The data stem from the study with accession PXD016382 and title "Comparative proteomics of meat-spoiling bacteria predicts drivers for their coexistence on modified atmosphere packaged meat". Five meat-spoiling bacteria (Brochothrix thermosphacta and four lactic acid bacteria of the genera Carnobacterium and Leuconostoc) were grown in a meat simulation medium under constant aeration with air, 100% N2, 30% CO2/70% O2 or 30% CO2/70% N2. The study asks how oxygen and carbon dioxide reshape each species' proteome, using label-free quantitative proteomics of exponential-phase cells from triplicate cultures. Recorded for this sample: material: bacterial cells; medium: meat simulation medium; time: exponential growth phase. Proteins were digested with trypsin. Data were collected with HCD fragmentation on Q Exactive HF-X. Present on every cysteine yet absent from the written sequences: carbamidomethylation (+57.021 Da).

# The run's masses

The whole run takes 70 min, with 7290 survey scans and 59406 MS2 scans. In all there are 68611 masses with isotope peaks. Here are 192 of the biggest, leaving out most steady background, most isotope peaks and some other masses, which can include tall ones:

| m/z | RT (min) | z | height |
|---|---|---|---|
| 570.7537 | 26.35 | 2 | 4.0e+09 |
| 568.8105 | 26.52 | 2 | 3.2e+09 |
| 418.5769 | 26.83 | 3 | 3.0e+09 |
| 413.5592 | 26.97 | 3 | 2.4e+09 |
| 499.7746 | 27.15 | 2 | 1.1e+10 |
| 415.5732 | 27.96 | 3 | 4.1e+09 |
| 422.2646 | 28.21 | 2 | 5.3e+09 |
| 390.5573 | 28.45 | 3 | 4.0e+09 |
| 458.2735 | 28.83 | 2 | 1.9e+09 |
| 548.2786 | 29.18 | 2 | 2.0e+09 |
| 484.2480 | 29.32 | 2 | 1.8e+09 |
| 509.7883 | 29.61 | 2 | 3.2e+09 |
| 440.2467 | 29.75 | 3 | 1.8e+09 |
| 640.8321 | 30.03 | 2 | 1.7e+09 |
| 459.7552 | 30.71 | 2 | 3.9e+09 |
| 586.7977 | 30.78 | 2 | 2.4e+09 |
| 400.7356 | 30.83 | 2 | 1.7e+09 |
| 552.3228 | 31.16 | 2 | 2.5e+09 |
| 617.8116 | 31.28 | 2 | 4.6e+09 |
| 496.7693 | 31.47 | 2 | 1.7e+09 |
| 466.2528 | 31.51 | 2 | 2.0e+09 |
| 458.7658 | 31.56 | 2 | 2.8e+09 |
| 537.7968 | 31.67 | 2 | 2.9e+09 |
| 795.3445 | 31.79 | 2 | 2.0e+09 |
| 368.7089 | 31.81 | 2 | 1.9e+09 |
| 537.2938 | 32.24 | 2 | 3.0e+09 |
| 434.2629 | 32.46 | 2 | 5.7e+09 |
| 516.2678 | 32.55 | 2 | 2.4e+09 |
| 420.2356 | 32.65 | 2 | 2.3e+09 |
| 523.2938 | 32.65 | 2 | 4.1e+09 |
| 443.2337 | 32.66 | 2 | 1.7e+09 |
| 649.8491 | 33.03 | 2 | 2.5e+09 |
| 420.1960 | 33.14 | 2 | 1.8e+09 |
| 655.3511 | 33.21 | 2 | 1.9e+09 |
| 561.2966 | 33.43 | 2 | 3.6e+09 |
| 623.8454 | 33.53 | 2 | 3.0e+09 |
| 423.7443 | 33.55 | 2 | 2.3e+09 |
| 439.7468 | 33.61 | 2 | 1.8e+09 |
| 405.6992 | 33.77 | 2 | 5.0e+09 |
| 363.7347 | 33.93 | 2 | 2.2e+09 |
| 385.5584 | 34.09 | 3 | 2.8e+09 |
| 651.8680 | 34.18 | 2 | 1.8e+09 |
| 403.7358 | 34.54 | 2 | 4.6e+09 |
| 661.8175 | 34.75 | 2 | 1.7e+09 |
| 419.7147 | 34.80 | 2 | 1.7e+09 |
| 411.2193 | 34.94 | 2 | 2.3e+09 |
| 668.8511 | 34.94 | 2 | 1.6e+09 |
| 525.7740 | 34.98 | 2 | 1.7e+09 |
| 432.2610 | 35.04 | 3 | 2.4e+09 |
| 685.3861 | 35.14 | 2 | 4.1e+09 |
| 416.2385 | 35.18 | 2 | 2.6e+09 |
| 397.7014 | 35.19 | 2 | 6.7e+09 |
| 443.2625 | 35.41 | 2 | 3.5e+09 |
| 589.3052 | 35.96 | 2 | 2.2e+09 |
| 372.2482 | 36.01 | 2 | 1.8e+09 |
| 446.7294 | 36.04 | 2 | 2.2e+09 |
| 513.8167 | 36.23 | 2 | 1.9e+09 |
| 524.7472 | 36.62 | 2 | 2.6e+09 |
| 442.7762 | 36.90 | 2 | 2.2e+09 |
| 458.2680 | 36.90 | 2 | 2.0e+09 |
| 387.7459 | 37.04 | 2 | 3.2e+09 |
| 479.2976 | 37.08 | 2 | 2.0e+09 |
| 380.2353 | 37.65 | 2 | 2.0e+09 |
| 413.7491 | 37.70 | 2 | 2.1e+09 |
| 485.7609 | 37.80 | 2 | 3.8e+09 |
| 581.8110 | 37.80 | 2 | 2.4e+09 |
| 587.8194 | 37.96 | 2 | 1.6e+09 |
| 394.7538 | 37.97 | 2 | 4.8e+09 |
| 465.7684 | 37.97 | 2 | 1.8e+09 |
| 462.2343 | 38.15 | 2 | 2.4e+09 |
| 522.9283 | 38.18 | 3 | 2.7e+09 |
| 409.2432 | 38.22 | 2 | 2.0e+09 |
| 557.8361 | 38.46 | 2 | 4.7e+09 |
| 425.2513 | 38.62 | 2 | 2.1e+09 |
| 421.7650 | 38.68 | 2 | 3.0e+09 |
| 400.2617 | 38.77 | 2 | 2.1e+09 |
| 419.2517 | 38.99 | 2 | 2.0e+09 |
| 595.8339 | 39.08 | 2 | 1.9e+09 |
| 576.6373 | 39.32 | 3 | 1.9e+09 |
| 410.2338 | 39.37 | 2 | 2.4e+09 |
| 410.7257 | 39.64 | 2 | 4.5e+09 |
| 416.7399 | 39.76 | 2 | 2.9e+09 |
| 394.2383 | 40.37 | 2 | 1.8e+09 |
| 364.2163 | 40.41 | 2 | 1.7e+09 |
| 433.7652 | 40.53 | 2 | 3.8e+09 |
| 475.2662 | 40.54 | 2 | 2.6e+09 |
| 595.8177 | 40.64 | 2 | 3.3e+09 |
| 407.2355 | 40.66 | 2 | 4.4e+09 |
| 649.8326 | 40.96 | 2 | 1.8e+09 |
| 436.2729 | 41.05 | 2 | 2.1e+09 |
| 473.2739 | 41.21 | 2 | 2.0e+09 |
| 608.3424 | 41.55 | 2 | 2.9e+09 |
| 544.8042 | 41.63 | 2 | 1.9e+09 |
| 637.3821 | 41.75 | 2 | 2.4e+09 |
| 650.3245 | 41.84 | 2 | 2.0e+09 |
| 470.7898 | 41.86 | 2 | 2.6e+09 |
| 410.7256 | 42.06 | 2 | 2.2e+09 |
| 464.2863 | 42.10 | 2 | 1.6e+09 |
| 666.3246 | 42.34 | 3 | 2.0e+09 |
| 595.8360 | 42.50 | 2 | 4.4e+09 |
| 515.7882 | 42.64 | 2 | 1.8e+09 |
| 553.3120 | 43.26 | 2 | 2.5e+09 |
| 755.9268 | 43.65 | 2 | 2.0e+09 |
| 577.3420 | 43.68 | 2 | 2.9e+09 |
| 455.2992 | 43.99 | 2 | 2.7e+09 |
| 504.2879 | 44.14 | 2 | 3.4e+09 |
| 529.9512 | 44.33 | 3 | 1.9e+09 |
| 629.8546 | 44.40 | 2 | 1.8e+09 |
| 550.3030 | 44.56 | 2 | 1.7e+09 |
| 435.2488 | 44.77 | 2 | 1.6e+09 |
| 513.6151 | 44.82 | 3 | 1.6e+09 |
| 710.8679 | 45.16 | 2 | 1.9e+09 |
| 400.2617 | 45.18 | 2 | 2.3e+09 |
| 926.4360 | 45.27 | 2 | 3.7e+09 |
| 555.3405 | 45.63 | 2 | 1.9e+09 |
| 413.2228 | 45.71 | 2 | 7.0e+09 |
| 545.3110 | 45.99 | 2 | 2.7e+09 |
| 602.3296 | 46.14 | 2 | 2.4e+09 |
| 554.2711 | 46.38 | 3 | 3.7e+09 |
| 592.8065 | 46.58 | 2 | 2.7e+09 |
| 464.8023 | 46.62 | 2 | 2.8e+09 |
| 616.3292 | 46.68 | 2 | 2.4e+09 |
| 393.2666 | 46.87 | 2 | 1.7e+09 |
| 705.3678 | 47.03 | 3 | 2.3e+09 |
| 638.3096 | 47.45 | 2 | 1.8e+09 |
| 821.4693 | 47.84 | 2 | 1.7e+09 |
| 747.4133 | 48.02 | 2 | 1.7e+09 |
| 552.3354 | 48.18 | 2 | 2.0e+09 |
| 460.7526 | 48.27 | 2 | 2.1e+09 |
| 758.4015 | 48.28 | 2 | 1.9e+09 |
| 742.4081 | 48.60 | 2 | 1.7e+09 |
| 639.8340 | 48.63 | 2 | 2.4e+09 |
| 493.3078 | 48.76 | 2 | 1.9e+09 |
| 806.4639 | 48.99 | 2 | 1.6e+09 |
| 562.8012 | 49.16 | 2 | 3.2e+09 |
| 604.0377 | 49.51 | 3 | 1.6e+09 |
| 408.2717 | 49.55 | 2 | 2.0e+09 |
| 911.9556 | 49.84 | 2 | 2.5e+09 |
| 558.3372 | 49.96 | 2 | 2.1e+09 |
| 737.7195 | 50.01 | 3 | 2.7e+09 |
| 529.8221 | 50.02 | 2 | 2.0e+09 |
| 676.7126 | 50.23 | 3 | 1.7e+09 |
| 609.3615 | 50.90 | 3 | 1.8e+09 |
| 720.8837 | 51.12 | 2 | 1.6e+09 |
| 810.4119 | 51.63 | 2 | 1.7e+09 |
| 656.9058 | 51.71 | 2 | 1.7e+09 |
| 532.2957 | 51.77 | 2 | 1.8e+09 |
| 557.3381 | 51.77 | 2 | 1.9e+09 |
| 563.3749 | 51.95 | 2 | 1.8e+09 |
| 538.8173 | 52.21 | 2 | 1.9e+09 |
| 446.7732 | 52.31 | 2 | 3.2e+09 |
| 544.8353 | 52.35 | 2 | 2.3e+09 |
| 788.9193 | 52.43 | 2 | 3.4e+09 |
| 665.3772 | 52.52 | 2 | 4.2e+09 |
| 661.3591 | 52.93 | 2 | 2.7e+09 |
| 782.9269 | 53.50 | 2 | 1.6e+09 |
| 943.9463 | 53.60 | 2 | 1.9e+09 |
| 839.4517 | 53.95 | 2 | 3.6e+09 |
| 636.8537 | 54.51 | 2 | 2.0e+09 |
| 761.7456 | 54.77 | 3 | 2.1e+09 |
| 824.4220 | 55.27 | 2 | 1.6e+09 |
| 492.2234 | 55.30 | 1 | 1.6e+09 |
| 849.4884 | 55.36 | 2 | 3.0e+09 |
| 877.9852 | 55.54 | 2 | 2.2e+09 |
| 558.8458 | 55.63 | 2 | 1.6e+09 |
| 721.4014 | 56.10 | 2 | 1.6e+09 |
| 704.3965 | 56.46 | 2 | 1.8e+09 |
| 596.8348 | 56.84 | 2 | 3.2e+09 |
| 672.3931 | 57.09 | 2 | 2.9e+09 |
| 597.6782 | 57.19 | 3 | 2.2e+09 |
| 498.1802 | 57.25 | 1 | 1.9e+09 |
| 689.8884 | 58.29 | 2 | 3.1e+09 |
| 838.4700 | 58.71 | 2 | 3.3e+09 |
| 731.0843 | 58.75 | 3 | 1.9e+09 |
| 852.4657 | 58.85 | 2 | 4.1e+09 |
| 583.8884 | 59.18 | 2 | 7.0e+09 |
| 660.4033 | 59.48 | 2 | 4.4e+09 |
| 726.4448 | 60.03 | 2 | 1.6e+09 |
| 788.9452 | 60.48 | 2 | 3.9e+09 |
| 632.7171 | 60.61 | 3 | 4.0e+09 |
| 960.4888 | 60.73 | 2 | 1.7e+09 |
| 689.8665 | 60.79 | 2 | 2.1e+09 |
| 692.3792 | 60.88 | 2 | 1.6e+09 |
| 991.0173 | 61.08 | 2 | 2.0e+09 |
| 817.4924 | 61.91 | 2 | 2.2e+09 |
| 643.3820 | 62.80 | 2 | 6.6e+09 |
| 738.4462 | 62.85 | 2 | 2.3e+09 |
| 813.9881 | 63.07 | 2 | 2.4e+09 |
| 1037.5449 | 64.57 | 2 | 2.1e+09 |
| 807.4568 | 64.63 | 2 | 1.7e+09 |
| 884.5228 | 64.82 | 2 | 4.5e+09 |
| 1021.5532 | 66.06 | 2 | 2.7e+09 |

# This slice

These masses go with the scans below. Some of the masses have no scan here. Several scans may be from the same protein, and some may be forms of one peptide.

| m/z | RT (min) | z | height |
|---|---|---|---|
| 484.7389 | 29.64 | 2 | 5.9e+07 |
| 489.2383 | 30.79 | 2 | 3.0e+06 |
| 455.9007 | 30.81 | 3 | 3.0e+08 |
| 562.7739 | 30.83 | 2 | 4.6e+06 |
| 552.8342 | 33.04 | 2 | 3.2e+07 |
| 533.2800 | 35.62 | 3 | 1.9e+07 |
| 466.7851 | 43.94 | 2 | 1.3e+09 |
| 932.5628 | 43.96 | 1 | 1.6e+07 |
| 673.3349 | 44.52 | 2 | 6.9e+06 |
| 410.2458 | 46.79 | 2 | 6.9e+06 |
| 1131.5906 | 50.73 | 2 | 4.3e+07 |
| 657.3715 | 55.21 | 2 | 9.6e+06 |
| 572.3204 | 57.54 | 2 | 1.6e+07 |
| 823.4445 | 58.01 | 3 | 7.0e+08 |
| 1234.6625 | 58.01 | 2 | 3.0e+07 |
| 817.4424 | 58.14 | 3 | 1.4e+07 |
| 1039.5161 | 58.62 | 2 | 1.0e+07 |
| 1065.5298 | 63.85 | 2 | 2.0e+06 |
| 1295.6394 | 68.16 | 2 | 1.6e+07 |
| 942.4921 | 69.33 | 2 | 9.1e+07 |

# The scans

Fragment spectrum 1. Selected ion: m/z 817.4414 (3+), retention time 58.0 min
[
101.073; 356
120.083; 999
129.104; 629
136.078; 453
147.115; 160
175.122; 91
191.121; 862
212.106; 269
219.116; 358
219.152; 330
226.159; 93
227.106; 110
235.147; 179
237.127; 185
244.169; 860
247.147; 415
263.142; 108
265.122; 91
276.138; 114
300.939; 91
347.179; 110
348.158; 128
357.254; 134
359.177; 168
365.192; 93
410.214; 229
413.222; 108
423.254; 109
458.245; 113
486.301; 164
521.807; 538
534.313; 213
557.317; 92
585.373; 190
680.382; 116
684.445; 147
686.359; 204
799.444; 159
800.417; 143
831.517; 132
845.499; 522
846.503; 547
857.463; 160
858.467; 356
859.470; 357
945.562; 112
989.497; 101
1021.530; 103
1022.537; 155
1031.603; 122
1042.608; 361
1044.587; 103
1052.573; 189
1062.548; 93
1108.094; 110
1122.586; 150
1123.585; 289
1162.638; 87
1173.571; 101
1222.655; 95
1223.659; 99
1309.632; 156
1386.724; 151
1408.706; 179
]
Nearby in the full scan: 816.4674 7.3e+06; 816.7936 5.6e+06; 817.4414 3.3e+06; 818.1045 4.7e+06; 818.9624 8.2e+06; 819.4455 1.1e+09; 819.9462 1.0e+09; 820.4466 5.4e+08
Annotated peaks: 101.07 -> imm(Q) | 120.08 -> imm(F) | 129.10 -> y1-H2O | 147.12 -> y1 | 191.12 -> a2 | 219.12 -> b2 | 226.16 -> y2-H2O | 244.17 -> y2 | 347.18 -> b3 | 357.25 -> y3 | 359.18 -> int. PNF | 458.25 -> int. VPNF | 486.30 -> y4 | 521.81 -> y9++ | 557.32 -> int. PNFVV | 585.37 -> y5 | 684.45 -> y6 | 686.36 -> int. PNFVVE | 945.56 -> y8 | 1042.61 -> y9 | 1052.57 -> y20++ | 1108.09 -> y21-NH3++ | 1309.63 -> b13 | 1408.71 -> b14
Best hit: AFQGTLLAHTDGD[Dehydrated]VPNFVVEIPK, probability 10%; or AFQGTLLAHTD[Dehydrated]GDVPNFVVEIPK, probability 10%; or AFQGT[Dehydrated]LLAHTDGDVPNFVVEIPK, probability 10%; or AFQGTLLAHT[Dehydrated]DGDVPNFVVEIPK, probability 10%
Same sequence; the site is what is uncertain.

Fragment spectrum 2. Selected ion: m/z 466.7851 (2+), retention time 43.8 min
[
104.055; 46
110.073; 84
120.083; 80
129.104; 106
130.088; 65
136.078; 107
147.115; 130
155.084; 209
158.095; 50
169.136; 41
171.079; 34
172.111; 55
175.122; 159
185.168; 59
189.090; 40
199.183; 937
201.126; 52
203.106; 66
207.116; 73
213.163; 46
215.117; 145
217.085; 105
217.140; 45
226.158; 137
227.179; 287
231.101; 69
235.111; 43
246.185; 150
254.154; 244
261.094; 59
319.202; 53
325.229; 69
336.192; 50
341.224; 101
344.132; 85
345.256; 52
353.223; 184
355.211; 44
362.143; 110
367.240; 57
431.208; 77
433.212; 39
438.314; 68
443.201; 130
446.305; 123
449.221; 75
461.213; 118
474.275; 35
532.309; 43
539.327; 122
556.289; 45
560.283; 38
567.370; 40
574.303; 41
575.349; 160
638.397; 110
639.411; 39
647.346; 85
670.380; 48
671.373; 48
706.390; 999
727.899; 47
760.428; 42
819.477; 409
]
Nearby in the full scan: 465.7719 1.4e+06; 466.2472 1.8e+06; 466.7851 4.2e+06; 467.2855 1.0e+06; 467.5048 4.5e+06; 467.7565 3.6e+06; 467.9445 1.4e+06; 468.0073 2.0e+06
Annotated peaks: 104.06 -> imm(M) | 129.10 -> y1-H2O | 130.09 -> y1-NH3 | 147.12 -> y1 | 199.18 -> a2 | 201.13 -> int. TV | 203.11 -> int. ET-CO | 227.18 -> b2 | 231.10 -> int. ET | 246.19 -> y2 | 261.09 -> int. ME | 344.13 -> int. MET-H2O | 345.26 -> y3 | 362.14 -> int. MET | 446.31 -> y4 | 461.21 -> int. METV | 575.35 -> y5 | 706.39 -> y6 | 819.48 -> y7
Best hit: ILMETVVK, probability 99%

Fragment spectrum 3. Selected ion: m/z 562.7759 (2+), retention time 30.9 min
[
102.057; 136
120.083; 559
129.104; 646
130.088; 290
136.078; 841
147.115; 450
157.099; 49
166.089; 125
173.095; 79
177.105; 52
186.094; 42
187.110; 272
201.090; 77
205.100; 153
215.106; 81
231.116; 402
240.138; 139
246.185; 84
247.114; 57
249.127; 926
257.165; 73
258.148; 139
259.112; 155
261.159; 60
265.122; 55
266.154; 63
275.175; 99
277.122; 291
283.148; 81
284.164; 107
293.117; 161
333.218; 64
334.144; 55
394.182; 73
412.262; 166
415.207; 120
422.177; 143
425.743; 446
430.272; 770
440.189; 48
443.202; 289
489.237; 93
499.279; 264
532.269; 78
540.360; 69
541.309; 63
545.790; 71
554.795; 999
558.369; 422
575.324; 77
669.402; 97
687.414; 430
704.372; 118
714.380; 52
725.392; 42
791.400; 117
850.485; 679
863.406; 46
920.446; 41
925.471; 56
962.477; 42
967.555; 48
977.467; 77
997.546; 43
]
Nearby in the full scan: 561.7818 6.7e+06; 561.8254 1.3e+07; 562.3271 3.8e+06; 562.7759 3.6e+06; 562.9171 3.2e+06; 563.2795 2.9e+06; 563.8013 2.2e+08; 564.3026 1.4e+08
Annotated peaks: 102.06 -> imm(E) | 120.08 -> imm(F) | 129.10 -> y1-H2O | 130.09 -> y1-NH3 | 147.12 -> y1 | 177.11 -> a2 | 205.10 -> b2 | 257.17 -> y2-H2O | 258.15 -> y2-NH3 | 275.18 -> y2 | 334.14 -> b3 | 489.24 -> y9++ | 575.32 -> y5 | 704.37 -> y6 | 791.40 -> y7 | 920.45 -> y8 | 977.47 -> y9
Best hit: FGESEGKDQK, probability 99%

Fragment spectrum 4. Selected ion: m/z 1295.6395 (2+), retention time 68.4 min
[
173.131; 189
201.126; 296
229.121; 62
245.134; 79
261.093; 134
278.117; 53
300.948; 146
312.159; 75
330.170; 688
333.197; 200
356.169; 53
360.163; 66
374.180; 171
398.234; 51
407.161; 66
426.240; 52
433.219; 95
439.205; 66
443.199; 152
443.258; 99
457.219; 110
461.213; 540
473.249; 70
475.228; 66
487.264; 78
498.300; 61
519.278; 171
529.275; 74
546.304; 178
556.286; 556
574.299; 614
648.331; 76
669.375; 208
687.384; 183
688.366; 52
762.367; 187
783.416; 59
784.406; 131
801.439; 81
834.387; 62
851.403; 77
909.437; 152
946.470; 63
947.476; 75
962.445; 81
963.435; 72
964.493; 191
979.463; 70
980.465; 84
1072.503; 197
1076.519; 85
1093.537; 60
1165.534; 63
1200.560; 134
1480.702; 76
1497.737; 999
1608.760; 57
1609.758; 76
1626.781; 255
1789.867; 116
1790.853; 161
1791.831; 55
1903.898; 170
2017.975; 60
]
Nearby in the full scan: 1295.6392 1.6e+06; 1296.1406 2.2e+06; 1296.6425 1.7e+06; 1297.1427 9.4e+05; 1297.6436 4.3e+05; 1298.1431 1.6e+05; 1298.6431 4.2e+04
Annotated peaks: 173.13 -> a2 | 201.13 -> b2 | 229.12 -> int. VE | 245.13 -> int. ML | 261.09 -> int. EM | 278.12 -> int. NY | 312.16 -> b3-H2O | 330.17 -> b3 | 333.20 -> y2 | 356.17 -> int. EML-H2O | 360.16 -> int. VEM | 374.18 -> int. EML | 407.16 -> int. NYE | 426.24 -> int. PSLQ | 433.22 -> a4 | 439.21 -> int. QYF | 443.20 -> b4-H2O | 461.21 -> b4 | 473.25 -> int. VEML | 487.26 -> int. EMLI | 519.28 -> y3 | 546.30 -> a5 | 556.29 -> b5-H2O | 574.30 -> b5 | 669.38 -> b6-H2O | 687.38 -> b6 | 762.37 -> y5 | 783.42 -> b7-H2O | 784.41 -> b7-NH3 | 909.44 -> y6 | 964.49 -> b8 | 1072.50 -> y7 | 1076.52 -> b9-NH3 | 1093.54 -> b9 | 1200.56 -> y8 | 1480.70 -> y11-NH3 | 1497.74 -> y11 | 1608.76 -> y12-H2O | 1609.76 -> y12-NH3 | 1626.78 -> y12 | 1903.90 -> y14
Best hit: TVEMLINYEPSLQYFNEWWK, probability 99%

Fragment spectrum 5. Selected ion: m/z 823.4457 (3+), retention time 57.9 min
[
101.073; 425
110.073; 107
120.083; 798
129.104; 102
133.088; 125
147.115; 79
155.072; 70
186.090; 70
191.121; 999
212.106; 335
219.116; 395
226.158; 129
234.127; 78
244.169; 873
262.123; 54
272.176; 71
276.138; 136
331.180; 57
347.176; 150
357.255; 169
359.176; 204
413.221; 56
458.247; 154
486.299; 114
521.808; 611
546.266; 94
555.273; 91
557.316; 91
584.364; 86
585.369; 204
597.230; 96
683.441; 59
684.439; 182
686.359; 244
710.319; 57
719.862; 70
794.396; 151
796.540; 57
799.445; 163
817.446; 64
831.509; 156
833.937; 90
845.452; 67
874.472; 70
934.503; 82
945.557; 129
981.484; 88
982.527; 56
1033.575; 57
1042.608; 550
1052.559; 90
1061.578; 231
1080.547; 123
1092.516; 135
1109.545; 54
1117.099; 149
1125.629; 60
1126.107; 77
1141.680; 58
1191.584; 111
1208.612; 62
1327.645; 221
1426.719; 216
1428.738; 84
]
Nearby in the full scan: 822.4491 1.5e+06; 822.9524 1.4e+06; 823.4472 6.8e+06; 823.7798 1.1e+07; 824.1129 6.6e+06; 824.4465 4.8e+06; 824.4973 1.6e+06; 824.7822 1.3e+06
Annotated peaks: 101.07 -> imm(Q) | 110.07 -> imm(H) | 120.08 -> imm(F) | 129.10 -> y1-H2O | 147.12 -> y1 | 186.09 -> int. QG | 191.12 -> a2 | 212.11 -> int. PN | 219.12 -> b2 | 226.16 -> y2-H2O | 234.13 -> int. NF-CO | 244.17 -> y2 | 262.12 -> int. NF | 276.14 -> int. FQ | 347.18 -> b3 | 357.26 -> y3 | 359.18 -> int. PNF | 458.25 -> int. VPNF | 486.30 -> y4 | 521.81 -> y9++ | 557.32 -> int. PNFVV | 585.37 -> y5 | 684.44 -> y6 | 686.36 -> int. PNFVVE | 817.45 -> precursor-H2O+++ | 831.51 -> y7 | 833.94 -> y15++ | 945.56 -> y8 | 1042.61 -> y9 | 1061.58 -> y20++ | 1117.10 -> y21-NH3++ | 1141.68 -> y10 | 1327.65 -> b13 | 1426.72 -> b14
Best hit: AFQGTLLAHTDGDVPNFVVEIPK, probability 99%

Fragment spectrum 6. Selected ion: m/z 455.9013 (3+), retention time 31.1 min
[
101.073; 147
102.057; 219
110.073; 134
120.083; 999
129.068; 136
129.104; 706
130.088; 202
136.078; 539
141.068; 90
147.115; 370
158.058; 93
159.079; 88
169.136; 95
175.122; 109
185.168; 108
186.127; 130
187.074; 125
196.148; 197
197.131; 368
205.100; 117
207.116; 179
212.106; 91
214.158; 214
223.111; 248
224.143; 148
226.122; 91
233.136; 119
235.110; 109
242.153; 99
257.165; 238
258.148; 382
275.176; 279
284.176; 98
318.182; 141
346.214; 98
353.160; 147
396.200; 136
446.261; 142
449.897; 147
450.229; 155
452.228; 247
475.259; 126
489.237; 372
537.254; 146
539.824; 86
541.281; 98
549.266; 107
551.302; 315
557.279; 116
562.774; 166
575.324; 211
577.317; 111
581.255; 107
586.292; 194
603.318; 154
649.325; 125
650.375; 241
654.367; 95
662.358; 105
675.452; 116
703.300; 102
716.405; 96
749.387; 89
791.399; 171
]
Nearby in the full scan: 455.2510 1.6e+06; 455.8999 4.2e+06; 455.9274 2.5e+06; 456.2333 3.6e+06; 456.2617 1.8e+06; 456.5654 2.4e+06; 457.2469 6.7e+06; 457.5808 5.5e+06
Relative to scan 3, the neutral mass is about 241.14 Da heavier. The two peak together, so the shorter may have broken off the longer in the ion source. Recurring here: that scan's y1, y2, y5, y7 and y9++.
Annotated peaks: 101.07 -> a1 | 102.06 -> imm(E) | 120.08 -> imm(F) | 129.10 -> y1-H2O | 130.09 -> y1-NH3 | 147.12 -> y1 | 214.16 -> a2 | 224.14 -> b2-H2O | 242.15 -> b2 | 257.17 -> y2-H2O | 258.15 -> y2-NH3 | 275.18 -> y2 | 396.20 -> y7++ | 449.90 -> precursor-H2O+++ | 450.23 -> precursor-NH3+++ | 489.24 -> y9++ | 537.25 -> b10-H2O++ | 557.28 -> b5-H2O | 562.77 -> y10++ | 575.32 -> y5 | 791.40 -> y7
Best hit: QLFGESEGKDQK, probability 99%

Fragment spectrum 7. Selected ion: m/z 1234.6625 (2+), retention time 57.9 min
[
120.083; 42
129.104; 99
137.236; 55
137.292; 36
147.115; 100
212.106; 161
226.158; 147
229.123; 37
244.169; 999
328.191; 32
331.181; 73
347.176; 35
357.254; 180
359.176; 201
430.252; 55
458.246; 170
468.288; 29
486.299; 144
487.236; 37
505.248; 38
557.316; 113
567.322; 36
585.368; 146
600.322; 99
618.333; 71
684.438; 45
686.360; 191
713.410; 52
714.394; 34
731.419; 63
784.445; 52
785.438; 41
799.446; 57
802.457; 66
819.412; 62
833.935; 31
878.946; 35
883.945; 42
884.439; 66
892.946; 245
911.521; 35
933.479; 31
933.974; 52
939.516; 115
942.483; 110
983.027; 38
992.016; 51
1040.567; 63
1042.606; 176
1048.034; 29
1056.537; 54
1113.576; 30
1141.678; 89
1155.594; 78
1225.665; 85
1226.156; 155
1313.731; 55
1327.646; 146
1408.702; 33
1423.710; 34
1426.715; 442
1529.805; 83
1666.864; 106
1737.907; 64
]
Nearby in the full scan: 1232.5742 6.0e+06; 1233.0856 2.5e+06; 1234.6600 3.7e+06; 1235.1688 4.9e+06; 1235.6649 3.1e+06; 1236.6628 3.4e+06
Same neutral mass as scan 5, in a different charge state and at about the same time. The peaks in common include that scan's y2, y3, y4, y5, y6, y9, y10 and y15++.
Annotated peaks: 120.08 -> imm(F) | 129.10 -> y1-H2O | 147.12 -> y1 | 212.11 -> int. PN | 226.16 -> y2-H2O | 229.12 -> int. VE | 244.17 -> y2 | 328.19 -> int. VVE | 347.18 -> b3 | 357.25 -> y3 | 359.18 -> int. PNF | 458.25 -> int. VPNF | 468.29 -> y4-H2O | 486.30 -> y4 | 487.24 -> b5-H2O | 505.25 -> b5 | 557.32 -> int. PNFVV | 585.37 -> y5 | 600.32 -> b6-H2O | 618.33 -> b6 | 684.44 -> y6 | 686.36 -> int. PNFVVE | 713.41 -> b7-H2O | 714.39 -> b7-NH3 | 731.42 -> b7 | 784.45 -> b8-H2O | 785.44 -> b8-NH3 | 802.46 -> b8 | 819.41 -> b16++ | 833.94 -> y15++ | 883.95 -> b17-H2O++ | 884.44 -> b17-NH3++ | 892.95 -> b17++ | 911.52 -> a9 | 933.48 -> b18-H2O++ | 933.97 -> b18-NH3++ | 939.52 -> b9 | 942.48 -> b18++ | 992.02 -> b19++ | 1040.57 -> b10 | 1042.61 -> y9 | 1048.03 -> b20-NH3++ | 1056.54 -> b20++ | 1141.68 -> y10 | 1155.59 -> b11 | 1225.67 -> precursor-H2O++ | 1226.16 -> precursor-NH3++ | 1313.73 -> y12 | 1327.65 -> b13 | 1408.70 -> b14-H2O | 1426.72 -> b14 | 1529.81 -> y14 | 1666.86 -> y15 | 1737.91 -> y16
Best hit: AFQGTLLAHTDGDVPNFVVEIPK, probability 99%

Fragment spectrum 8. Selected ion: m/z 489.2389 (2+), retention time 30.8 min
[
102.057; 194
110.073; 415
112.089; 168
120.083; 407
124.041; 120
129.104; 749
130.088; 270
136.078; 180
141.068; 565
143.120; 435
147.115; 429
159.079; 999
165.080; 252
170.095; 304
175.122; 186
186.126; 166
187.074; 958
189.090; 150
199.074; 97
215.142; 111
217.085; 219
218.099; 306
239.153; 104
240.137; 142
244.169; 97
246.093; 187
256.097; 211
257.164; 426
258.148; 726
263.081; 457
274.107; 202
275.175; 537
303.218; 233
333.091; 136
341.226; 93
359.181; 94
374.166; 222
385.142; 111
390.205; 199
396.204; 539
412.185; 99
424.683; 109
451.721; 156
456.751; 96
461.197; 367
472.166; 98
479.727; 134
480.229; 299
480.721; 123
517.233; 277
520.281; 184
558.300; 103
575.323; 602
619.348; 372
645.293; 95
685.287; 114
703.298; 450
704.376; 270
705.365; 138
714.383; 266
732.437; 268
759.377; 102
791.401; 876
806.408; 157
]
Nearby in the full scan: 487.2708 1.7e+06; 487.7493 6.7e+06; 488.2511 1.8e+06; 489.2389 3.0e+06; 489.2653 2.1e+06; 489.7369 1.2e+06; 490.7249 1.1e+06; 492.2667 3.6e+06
Relative to scan 3, this peptide measures about 147.07 Da lighter. The peaks in common include that scan's y1, y2, y5 and y7. Shifted by that mass: scan 3's b3 to 187.07 (b2 here).
Annotated peaks: 102.06 -> imm(E) | 129.10 -> y1-H2O | 130.09 -> y1-NH3 | 147.12 -> y1 | 159.08 -> a2 | 186.13 -> int. GK | 187.07 -> b2 | 189.09 -> int. ES-CO | 199.07 -> int. ES-H2O | 217.09 -> int. ES | 256.10 -> b3-H2O | 257.16 -> y2-H2O | 258.15 -> y2-NH3 | 274.11 -> b3 | 275.18 -> y2 | 385.14 -> b4-H2O | 390.21 -> y3 | 396.20 -> y7++ | 451.72 -> y8-H2O++ | 480.23 -> precursor-H2O++ | 480.72 -> precursor-NH3++ | 558.30 -> y5-NH3 | 575.32 -> y5 | 685.29 -> b7-H2O | 703.30 -> b7 | 791.40 -> y7
Best hit: GESEGKDQK, probability 99%

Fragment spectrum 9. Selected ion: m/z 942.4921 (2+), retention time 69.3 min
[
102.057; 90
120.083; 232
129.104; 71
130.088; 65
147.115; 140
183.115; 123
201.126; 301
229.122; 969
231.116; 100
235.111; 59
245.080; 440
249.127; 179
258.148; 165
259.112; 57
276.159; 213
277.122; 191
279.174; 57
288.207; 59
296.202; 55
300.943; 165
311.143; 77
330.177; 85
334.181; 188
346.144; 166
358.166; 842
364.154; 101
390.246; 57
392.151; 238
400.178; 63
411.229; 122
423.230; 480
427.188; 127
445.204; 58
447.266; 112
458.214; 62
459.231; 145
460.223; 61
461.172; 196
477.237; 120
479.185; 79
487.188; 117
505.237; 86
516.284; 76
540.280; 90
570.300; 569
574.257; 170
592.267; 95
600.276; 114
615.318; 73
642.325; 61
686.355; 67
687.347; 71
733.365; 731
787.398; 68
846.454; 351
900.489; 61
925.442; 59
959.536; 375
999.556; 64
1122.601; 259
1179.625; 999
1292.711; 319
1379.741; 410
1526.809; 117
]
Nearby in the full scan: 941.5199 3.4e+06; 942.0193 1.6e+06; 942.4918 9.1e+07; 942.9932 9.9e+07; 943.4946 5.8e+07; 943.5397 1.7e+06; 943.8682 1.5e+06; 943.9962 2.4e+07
Annotated peaks: 102.06 -> imm(E) | 120.08 -> imm(F) | 129.10 -> y1-H2O | 130.09 -> y1-NH3 | 147.12 -> y1 | 201.13 -> a2 | 229.12 -> b2 | 235.11 -> int. FS | 245.08 -> int. DE | 249.13 -> int. EF-CO | 258.15 -> y2-H2O | 259.11 -> int. EF-H2O | 276.16 -> y2 | 277.12 -> int. EF | 311.14 -> int. YF | 334.18 -> int. LGY | 346.14 -> int. EFS-H2O | 358.17 -> b3 | 364.15 -> int. EFS | 390.25 -> int. YLI | 392.15 -> int. DEF | 423.23 -> y3 | 447.27 -> int. LGYL | 458.21 -> int. YFF | 477.24 -> a4 | 479.19 -> int. DEFS | 505.24 -> b4 | 570.30 -> y4 | 574.26 -> b5-H2O | 592.27 -> b5 | 687.35 -> b6-H2O | 733.37 -> y5 | 846.45 -> y6 | 925.44 -> b8 | 959.54 -> y7 | 1122.60 -> y8 | 1179.63 -> y9 | 1292.71 -> y10 | 1379.74 -> y11 | 1526.81 -> y12
Best hit: LDEFSLGYLIYFFEK, probability 99%

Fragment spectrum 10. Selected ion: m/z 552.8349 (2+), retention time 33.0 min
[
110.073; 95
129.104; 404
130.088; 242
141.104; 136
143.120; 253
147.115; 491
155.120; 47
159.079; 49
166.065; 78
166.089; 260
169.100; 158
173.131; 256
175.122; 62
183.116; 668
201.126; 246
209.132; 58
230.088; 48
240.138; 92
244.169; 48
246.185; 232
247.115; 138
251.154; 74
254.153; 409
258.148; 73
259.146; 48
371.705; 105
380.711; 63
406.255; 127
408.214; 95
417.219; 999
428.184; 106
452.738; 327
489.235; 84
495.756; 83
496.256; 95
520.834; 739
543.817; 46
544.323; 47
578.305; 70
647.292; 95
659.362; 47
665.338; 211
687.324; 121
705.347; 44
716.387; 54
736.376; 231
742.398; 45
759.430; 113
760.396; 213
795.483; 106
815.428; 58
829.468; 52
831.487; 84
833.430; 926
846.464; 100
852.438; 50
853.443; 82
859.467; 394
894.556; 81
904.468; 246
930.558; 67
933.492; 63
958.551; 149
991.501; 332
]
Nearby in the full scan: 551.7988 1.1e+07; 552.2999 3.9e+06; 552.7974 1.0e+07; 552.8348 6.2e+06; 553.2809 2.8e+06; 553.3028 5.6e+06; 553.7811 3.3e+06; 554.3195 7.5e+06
Annotated peaks: 129.10 -> y1-H2O | 130.09 -> y1-NH3 | 147.12 -> y1 | 246.19 -> y2 | 371.71 -> b6-H2O++ | 380.71 -> b6++ | 520.83 -> precursor-CH4SO++ | 544.32 -> precursor-NH3++ | 659.36 -> b5 | 705.35 -> y6-NH3 | 742.40 -> b6-H2O | 795.48 -> b7-CH4SO | 894.56 -> b8-CH4SO | 930.56 -> y8-H2O | 958.55 -> b8
Best hit: RILM[Oxidation]ETVVK, probability 99%

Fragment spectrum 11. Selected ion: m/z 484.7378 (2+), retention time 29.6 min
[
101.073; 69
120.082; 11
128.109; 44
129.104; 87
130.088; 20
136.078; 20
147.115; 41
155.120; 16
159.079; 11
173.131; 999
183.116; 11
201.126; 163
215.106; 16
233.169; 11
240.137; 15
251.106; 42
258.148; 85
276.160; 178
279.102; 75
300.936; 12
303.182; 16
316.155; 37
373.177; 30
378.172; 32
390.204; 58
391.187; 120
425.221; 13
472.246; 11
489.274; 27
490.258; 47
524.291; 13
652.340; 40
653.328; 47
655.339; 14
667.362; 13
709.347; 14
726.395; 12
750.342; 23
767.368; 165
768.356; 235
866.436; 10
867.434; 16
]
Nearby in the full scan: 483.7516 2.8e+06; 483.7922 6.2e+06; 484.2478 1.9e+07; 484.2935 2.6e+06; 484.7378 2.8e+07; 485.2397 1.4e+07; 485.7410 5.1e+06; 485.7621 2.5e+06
Annotated peaks: 129.10 -> y1-H2O | 130.09 -> y1-NH3 | 136.08 -> imm(Y) | 147.12 -> y1 | 173.13 -> a2 | 183.12 -> b2-H2O | 201.13 -> b2 | 215.11 -> int. VD | 251.11 -> int. DY-CO | 258.15 -> y2-H2O | 276.16 -> y2 | 279.10 -> int. DY | 316.16 -> b3 | 373.18 -> y3-H2O | 378.17 -> int. VDY | 391.19 -> y3 | 472.25 -> y4-H2O | 490.26 -> y4 | 653.33 -> y5 | 750.34 -> y6-H2O | 768.36 -> y6
Best hit: TVDYVN[Deamidated]EK, probability 95%

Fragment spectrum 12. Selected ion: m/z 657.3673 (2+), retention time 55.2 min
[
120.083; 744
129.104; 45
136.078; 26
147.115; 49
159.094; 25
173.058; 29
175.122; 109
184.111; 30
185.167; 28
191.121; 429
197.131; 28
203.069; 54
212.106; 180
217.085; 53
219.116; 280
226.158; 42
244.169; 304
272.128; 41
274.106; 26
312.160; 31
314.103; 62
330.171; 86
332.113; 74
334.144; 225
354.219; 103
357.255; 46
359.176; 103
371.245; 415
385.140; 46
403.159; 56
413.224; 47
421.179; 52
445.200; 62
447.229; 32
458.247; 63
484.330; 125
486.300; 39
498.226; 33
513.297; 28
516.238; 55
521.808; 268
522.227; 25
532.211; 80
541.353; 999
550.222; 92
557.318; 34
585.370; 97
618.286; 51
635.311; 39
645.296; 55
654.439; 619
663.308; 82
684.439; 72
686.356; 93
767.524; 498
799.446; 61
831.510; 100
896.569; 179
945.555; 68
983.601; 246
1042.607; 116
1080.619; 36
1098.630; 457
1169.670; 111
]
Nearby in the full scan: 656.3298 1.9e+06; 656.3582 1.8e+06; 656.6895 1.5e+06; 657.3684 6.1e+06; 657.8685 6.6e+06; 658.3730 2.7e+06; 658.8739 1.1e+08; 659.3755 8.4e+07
Against scan 7, this peptide measures about 1154.59 Da lighter. The peaks in common include that scan's y1, y2, y3, y4, y5, y6 and y9. Shifted by that mass: that scan's b13 to 173.06 (b2 here), b14 to 272.13 (b3 here).
Annotated peaks: 120.08 -> imm(F) | 129.10 -> y1-H2O | 147.12 -> y1 | 173.06 -> b2 | 226.16 -> y2-H2O | 244.17 -> y2 | 272.13 -> b3 | 312.16 -> int. DVP | 357.26 -> y3 | 359.18 -> int. PNF | 458.25 -> int. VPNF | 486.30 -> y4 | 513.30 -> y9-NH3++ | 521.81 -> y9++ | 557.32 -> int. PNFVV | 585.37 -> y5 | 684.44 -> y6 | 831.51 -> y7 | 945.56 -> y8 | 1042.61 -> y9
Best hit: GDVPNFVVEIPK, probability 99%

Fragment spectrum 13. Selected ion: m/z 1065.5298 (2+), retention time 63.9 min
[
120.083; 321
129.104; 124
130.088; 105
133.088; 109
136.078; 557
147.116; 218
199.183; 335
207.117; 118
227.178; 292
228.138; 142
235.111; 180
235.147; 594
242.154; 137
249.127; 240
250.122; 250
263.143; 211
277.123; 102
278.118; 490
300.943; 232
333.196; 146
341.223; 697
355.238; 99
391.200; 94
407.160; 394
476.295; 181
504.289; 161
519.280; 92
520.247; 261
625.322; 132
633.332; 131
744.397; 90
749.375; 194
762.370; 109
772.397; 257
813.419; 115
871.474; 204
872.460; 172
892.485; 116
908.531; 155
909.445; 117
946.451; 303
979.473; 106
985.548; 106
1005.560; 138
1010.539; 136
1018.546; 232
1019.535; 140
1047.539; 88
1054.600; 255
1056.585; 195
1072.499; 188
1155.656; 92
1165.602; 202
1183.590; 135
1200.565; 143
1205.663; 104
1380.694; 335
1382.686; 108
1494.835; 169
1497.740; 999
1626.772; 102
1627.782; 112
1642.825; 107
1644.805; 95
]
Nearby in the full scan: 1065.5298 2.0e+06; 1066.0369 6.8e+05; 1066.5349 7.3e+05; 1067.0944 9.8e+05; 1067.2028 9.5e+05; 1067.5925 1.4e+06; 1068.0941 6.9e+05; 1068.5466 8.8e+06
Against scan 4, this peptide measures about 460.22 Da lighter. Shared peaks include that scan's y2, y3, y5, y6, y7, y8, y11 and y12. Shifted by that mass: scan 4's b9 to 633.33 (b5 here).
Annotated peaks: 120.08 -> imm(F) | 129.10 -> y1-H2O | 130.09 -> y1-NH3 | 136.08 -> imm(Y) | 147.12 -> y1 | 199.18 -> a2 | 227.18 -> b2 | 333.20 -> y2 | 341.22 -> b3 | 391.20 -> int. INY | 407.16 -> int. NYE | 476.30 -> a4 | 504.29 -> b4 | 519.28 -> y3 | 520.25 -> int. INYE | 633.33 -> b5 | 749.38 -> y11++ | 762.37 -> y5 | 909.45 -> y6 | 1072.50 -> y7 | 1200.57 -> y8 | 1382.69 -> y10-H2O | 1497.74 -> y11 | 1626.77 -> y12 | 1627.78 -> y12 isotope
Best hit: LINYEPSLQYFNEWWK, probability 99%

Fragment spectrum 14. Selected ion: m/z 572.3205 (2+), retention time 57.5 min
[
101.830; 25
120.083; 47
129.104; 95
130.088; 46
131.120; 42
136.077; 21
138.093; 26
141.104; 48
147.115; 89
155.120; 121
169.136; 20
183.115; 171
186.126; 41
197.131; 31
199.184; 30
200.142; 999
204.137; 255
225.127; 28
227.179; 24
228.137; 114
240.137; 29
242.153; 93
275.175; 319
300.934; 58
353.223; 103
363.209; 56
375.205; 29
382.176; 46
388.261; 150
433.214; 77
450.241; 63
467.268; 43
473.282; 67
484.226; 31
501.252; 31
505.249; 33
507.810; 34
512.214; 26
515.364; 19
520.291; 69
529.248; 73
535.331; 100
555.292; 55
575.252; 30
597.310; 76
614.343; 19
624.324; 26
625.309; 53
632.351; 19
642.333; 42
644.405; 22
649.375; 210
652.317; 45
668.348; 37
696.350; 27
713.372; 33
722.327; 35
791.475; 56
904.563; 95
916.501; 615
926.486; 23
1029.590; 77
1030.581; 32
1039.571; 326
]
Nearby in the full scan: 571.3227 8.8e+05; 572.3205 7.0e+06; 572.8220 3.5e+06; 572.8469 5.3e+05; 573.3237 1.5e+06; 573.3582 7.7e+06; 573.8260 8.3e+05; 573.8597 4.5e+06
Annotated peaks: 120.08 -> imm(F) | 129.10 -> y1-H2O | 130.09 -> y1-NH3 | 147.12 -> y1 | 186.13 -> y2-H2O | 200.14 -> a2 | 204.14 -> y2 | 228.14 -> b2 | 242.15 -> int. LAG | 275.18 -> y3 | 375.21 -> int. LNF | 382.18 -> b4 | 388.26 -> y4 | 450.24 -> y9-NH3++ | 535.33 -> y5 | 632.35 -> y6-NH3 | 649.38 -> y6 | 916.50 -> y9 | 1029.59 -> y10
Best hit: NLD[Dehydrated]GLNFLAGK, probability 85%

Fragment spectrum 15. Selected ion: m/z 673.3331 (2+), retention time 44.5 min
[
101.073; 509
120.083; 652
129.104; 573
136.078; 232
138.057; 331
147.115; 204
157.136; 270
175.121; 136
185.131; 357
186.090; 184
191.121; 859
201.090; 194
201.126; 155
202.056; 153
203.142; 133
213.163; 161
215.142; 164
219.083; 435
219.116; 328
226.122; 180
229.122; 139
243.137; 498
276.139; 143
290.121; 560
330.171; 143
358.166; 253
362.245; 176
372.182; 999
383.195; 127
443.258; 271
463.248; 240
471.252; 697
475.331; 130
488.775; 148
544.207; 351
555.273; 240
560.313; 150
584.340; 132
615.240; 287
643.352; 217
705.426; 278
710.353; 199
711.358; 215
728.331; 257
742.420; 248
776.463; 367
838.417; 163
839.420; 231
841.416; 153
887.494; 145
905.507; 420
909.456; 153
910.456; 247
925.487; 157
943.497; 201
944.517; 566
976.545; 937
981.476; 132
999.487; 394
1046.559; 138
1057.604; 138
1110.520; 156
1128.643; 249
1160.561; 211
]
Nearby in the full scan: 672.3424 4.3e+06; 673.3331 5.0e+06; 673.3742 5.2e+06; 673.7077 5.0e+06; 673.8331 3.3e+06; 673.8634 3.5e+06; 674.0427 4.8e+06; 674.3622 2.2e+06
Annotated peaks: 101.07 -> imm(Q) | 120.08 -> imm(F) | 191.12 -> a2 | 219.12 -> b2 | 544.21 -> y5 | 555.27 -> y11-H2O++ | 615.24 -> y6 | 728.33 -> y7 | 841.42 -> y8 | 981.48 -> y10-H2O | 999.49 -> y10 | 1110.52 -> y11-NH3
Best hit: AFQGTLLAHTDGD, probability 99%

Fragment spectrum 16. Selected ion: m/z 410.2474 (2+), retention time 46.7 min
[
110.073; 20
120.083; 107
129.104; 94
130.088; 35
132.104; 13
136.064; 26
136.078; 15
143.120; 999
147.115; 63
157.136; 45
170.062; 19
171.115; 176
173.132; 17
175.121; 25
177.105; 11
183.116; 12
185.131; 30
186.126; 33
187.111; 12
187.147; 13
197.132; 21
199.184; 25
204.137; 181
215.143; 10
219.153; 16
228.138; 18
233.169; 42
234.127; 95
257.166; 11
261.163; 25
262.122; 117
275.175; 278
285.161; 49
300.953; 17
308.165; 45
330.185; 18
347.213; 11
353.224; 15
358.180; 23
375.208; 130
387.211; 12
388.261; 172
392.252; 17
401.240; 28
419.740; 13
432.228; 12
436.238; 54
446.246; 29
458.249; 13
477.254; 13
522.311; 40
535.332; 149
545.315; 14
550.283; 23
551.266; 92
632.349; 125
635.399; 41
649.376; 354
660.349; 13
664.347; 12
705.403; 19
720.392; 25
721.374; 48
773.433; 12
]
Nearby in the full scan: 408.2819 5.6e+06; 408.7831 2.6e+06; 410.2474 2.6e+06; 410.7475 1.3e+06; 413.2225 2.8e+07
Relative to scan 14, this peptide measures about 324.15 Da lighter. Recurring here: that scan's y1, y2, y3, y4, y5 and y6.
Annotated peaks: 120.08 -> imm(F) | 129.10 -> y1-H2O | 130.09 -> y1-NH3 | 143.12 -> a2 | 147.12 -> y1 | 157.14 -> int. LA-CO | 171.12 -> b2 | 185.13 -> int. LA | 186.13 -> y2-H2O | 187.11 -> y2-NH3 | 204.14 -> y2 | 228.14 -> int. LN | 233.17 -> int. FL-CO | 234.13 -> int. NF-CO | 257.17 -> a3 | 261.16 -> int. FL | 262.12 -> int. NF | 275.18 -> y3 | 285.16 -> b3 | 375.21 -> int. LNF | 388.26 -> y4 | 401.24 -> precursor-H2O++ | 432.23 -> b4 | 446.25 -> int. NFLA | 535.33 -> y5 | 545.32 -> b5 | 632.35 -> y6-NH3 | 649.38 -> y6
Best hit: GLNFLAGK, probability 99%

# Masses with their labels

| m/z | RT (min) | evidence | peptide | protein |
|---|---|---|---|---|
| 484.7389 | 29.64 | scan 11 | TVDYVN[Deamidated]EK | pgi |
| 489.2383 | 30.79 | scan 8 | GESEGKDQK | pgi |
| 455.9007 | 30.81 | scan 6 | QLFGESEGKDQK | pgi |
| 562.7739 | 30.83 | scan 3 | FGESEGKDQK | pgi |
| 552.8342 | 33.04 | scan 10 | RILM[Oxidation]ETVVK | pgi |
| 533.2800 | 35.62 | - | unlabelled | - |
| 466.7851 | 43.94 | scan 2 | ILMETVVK | pgi |
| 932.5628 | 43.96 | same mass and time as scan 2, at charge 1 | ILMETVVK | pgi |
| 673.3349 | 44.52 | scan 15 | AFQGTLLAHTDGD | pgi |
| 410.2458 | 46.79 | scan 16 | GLNFLAGK | pgi |
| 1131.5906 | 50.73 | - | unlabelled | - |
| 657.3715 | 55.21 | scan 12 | GDVPNFVVEIPK | pgi |
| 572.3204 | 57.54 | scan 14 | NLD[Dehydrated]GLNFLAGK | pgi |
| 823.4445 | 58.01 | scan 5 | AFQGTLLAHTDGDVPNFVVEIPK | pgi |
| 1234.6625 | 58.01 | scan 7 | AFQGTLLAHTDGDVPNFVVEIPK | pgi |
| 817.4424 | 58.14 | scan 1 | AFQGTLLAHTDGD[Dehydrated]VPNFVVEIPK (only a guess) | pgi, if the peptide is right |
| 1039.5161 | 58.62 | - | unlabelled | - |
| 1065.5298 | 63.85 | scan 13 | LINYEPSLQYFNEWWK | pgi |
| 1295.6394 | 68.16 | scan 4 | TVEMLINYEPSLQYFNEWWK | pgi |
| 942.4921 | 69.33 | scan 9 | LDEFSLGYLIYFFEK | pgi |

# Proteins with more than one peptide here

- Scans 2, 3, 4, 5, 6, 7, 8, 9, 10, 11, 12, 13, 14, 15 and 16: 14 peptides of Glucose-6-phosphate isomerase (pgi, A0A1D2LA04). These scans cover residues 266-297, 322-330 and 346-402 of its 450 residues. Scan 1 may belong here too.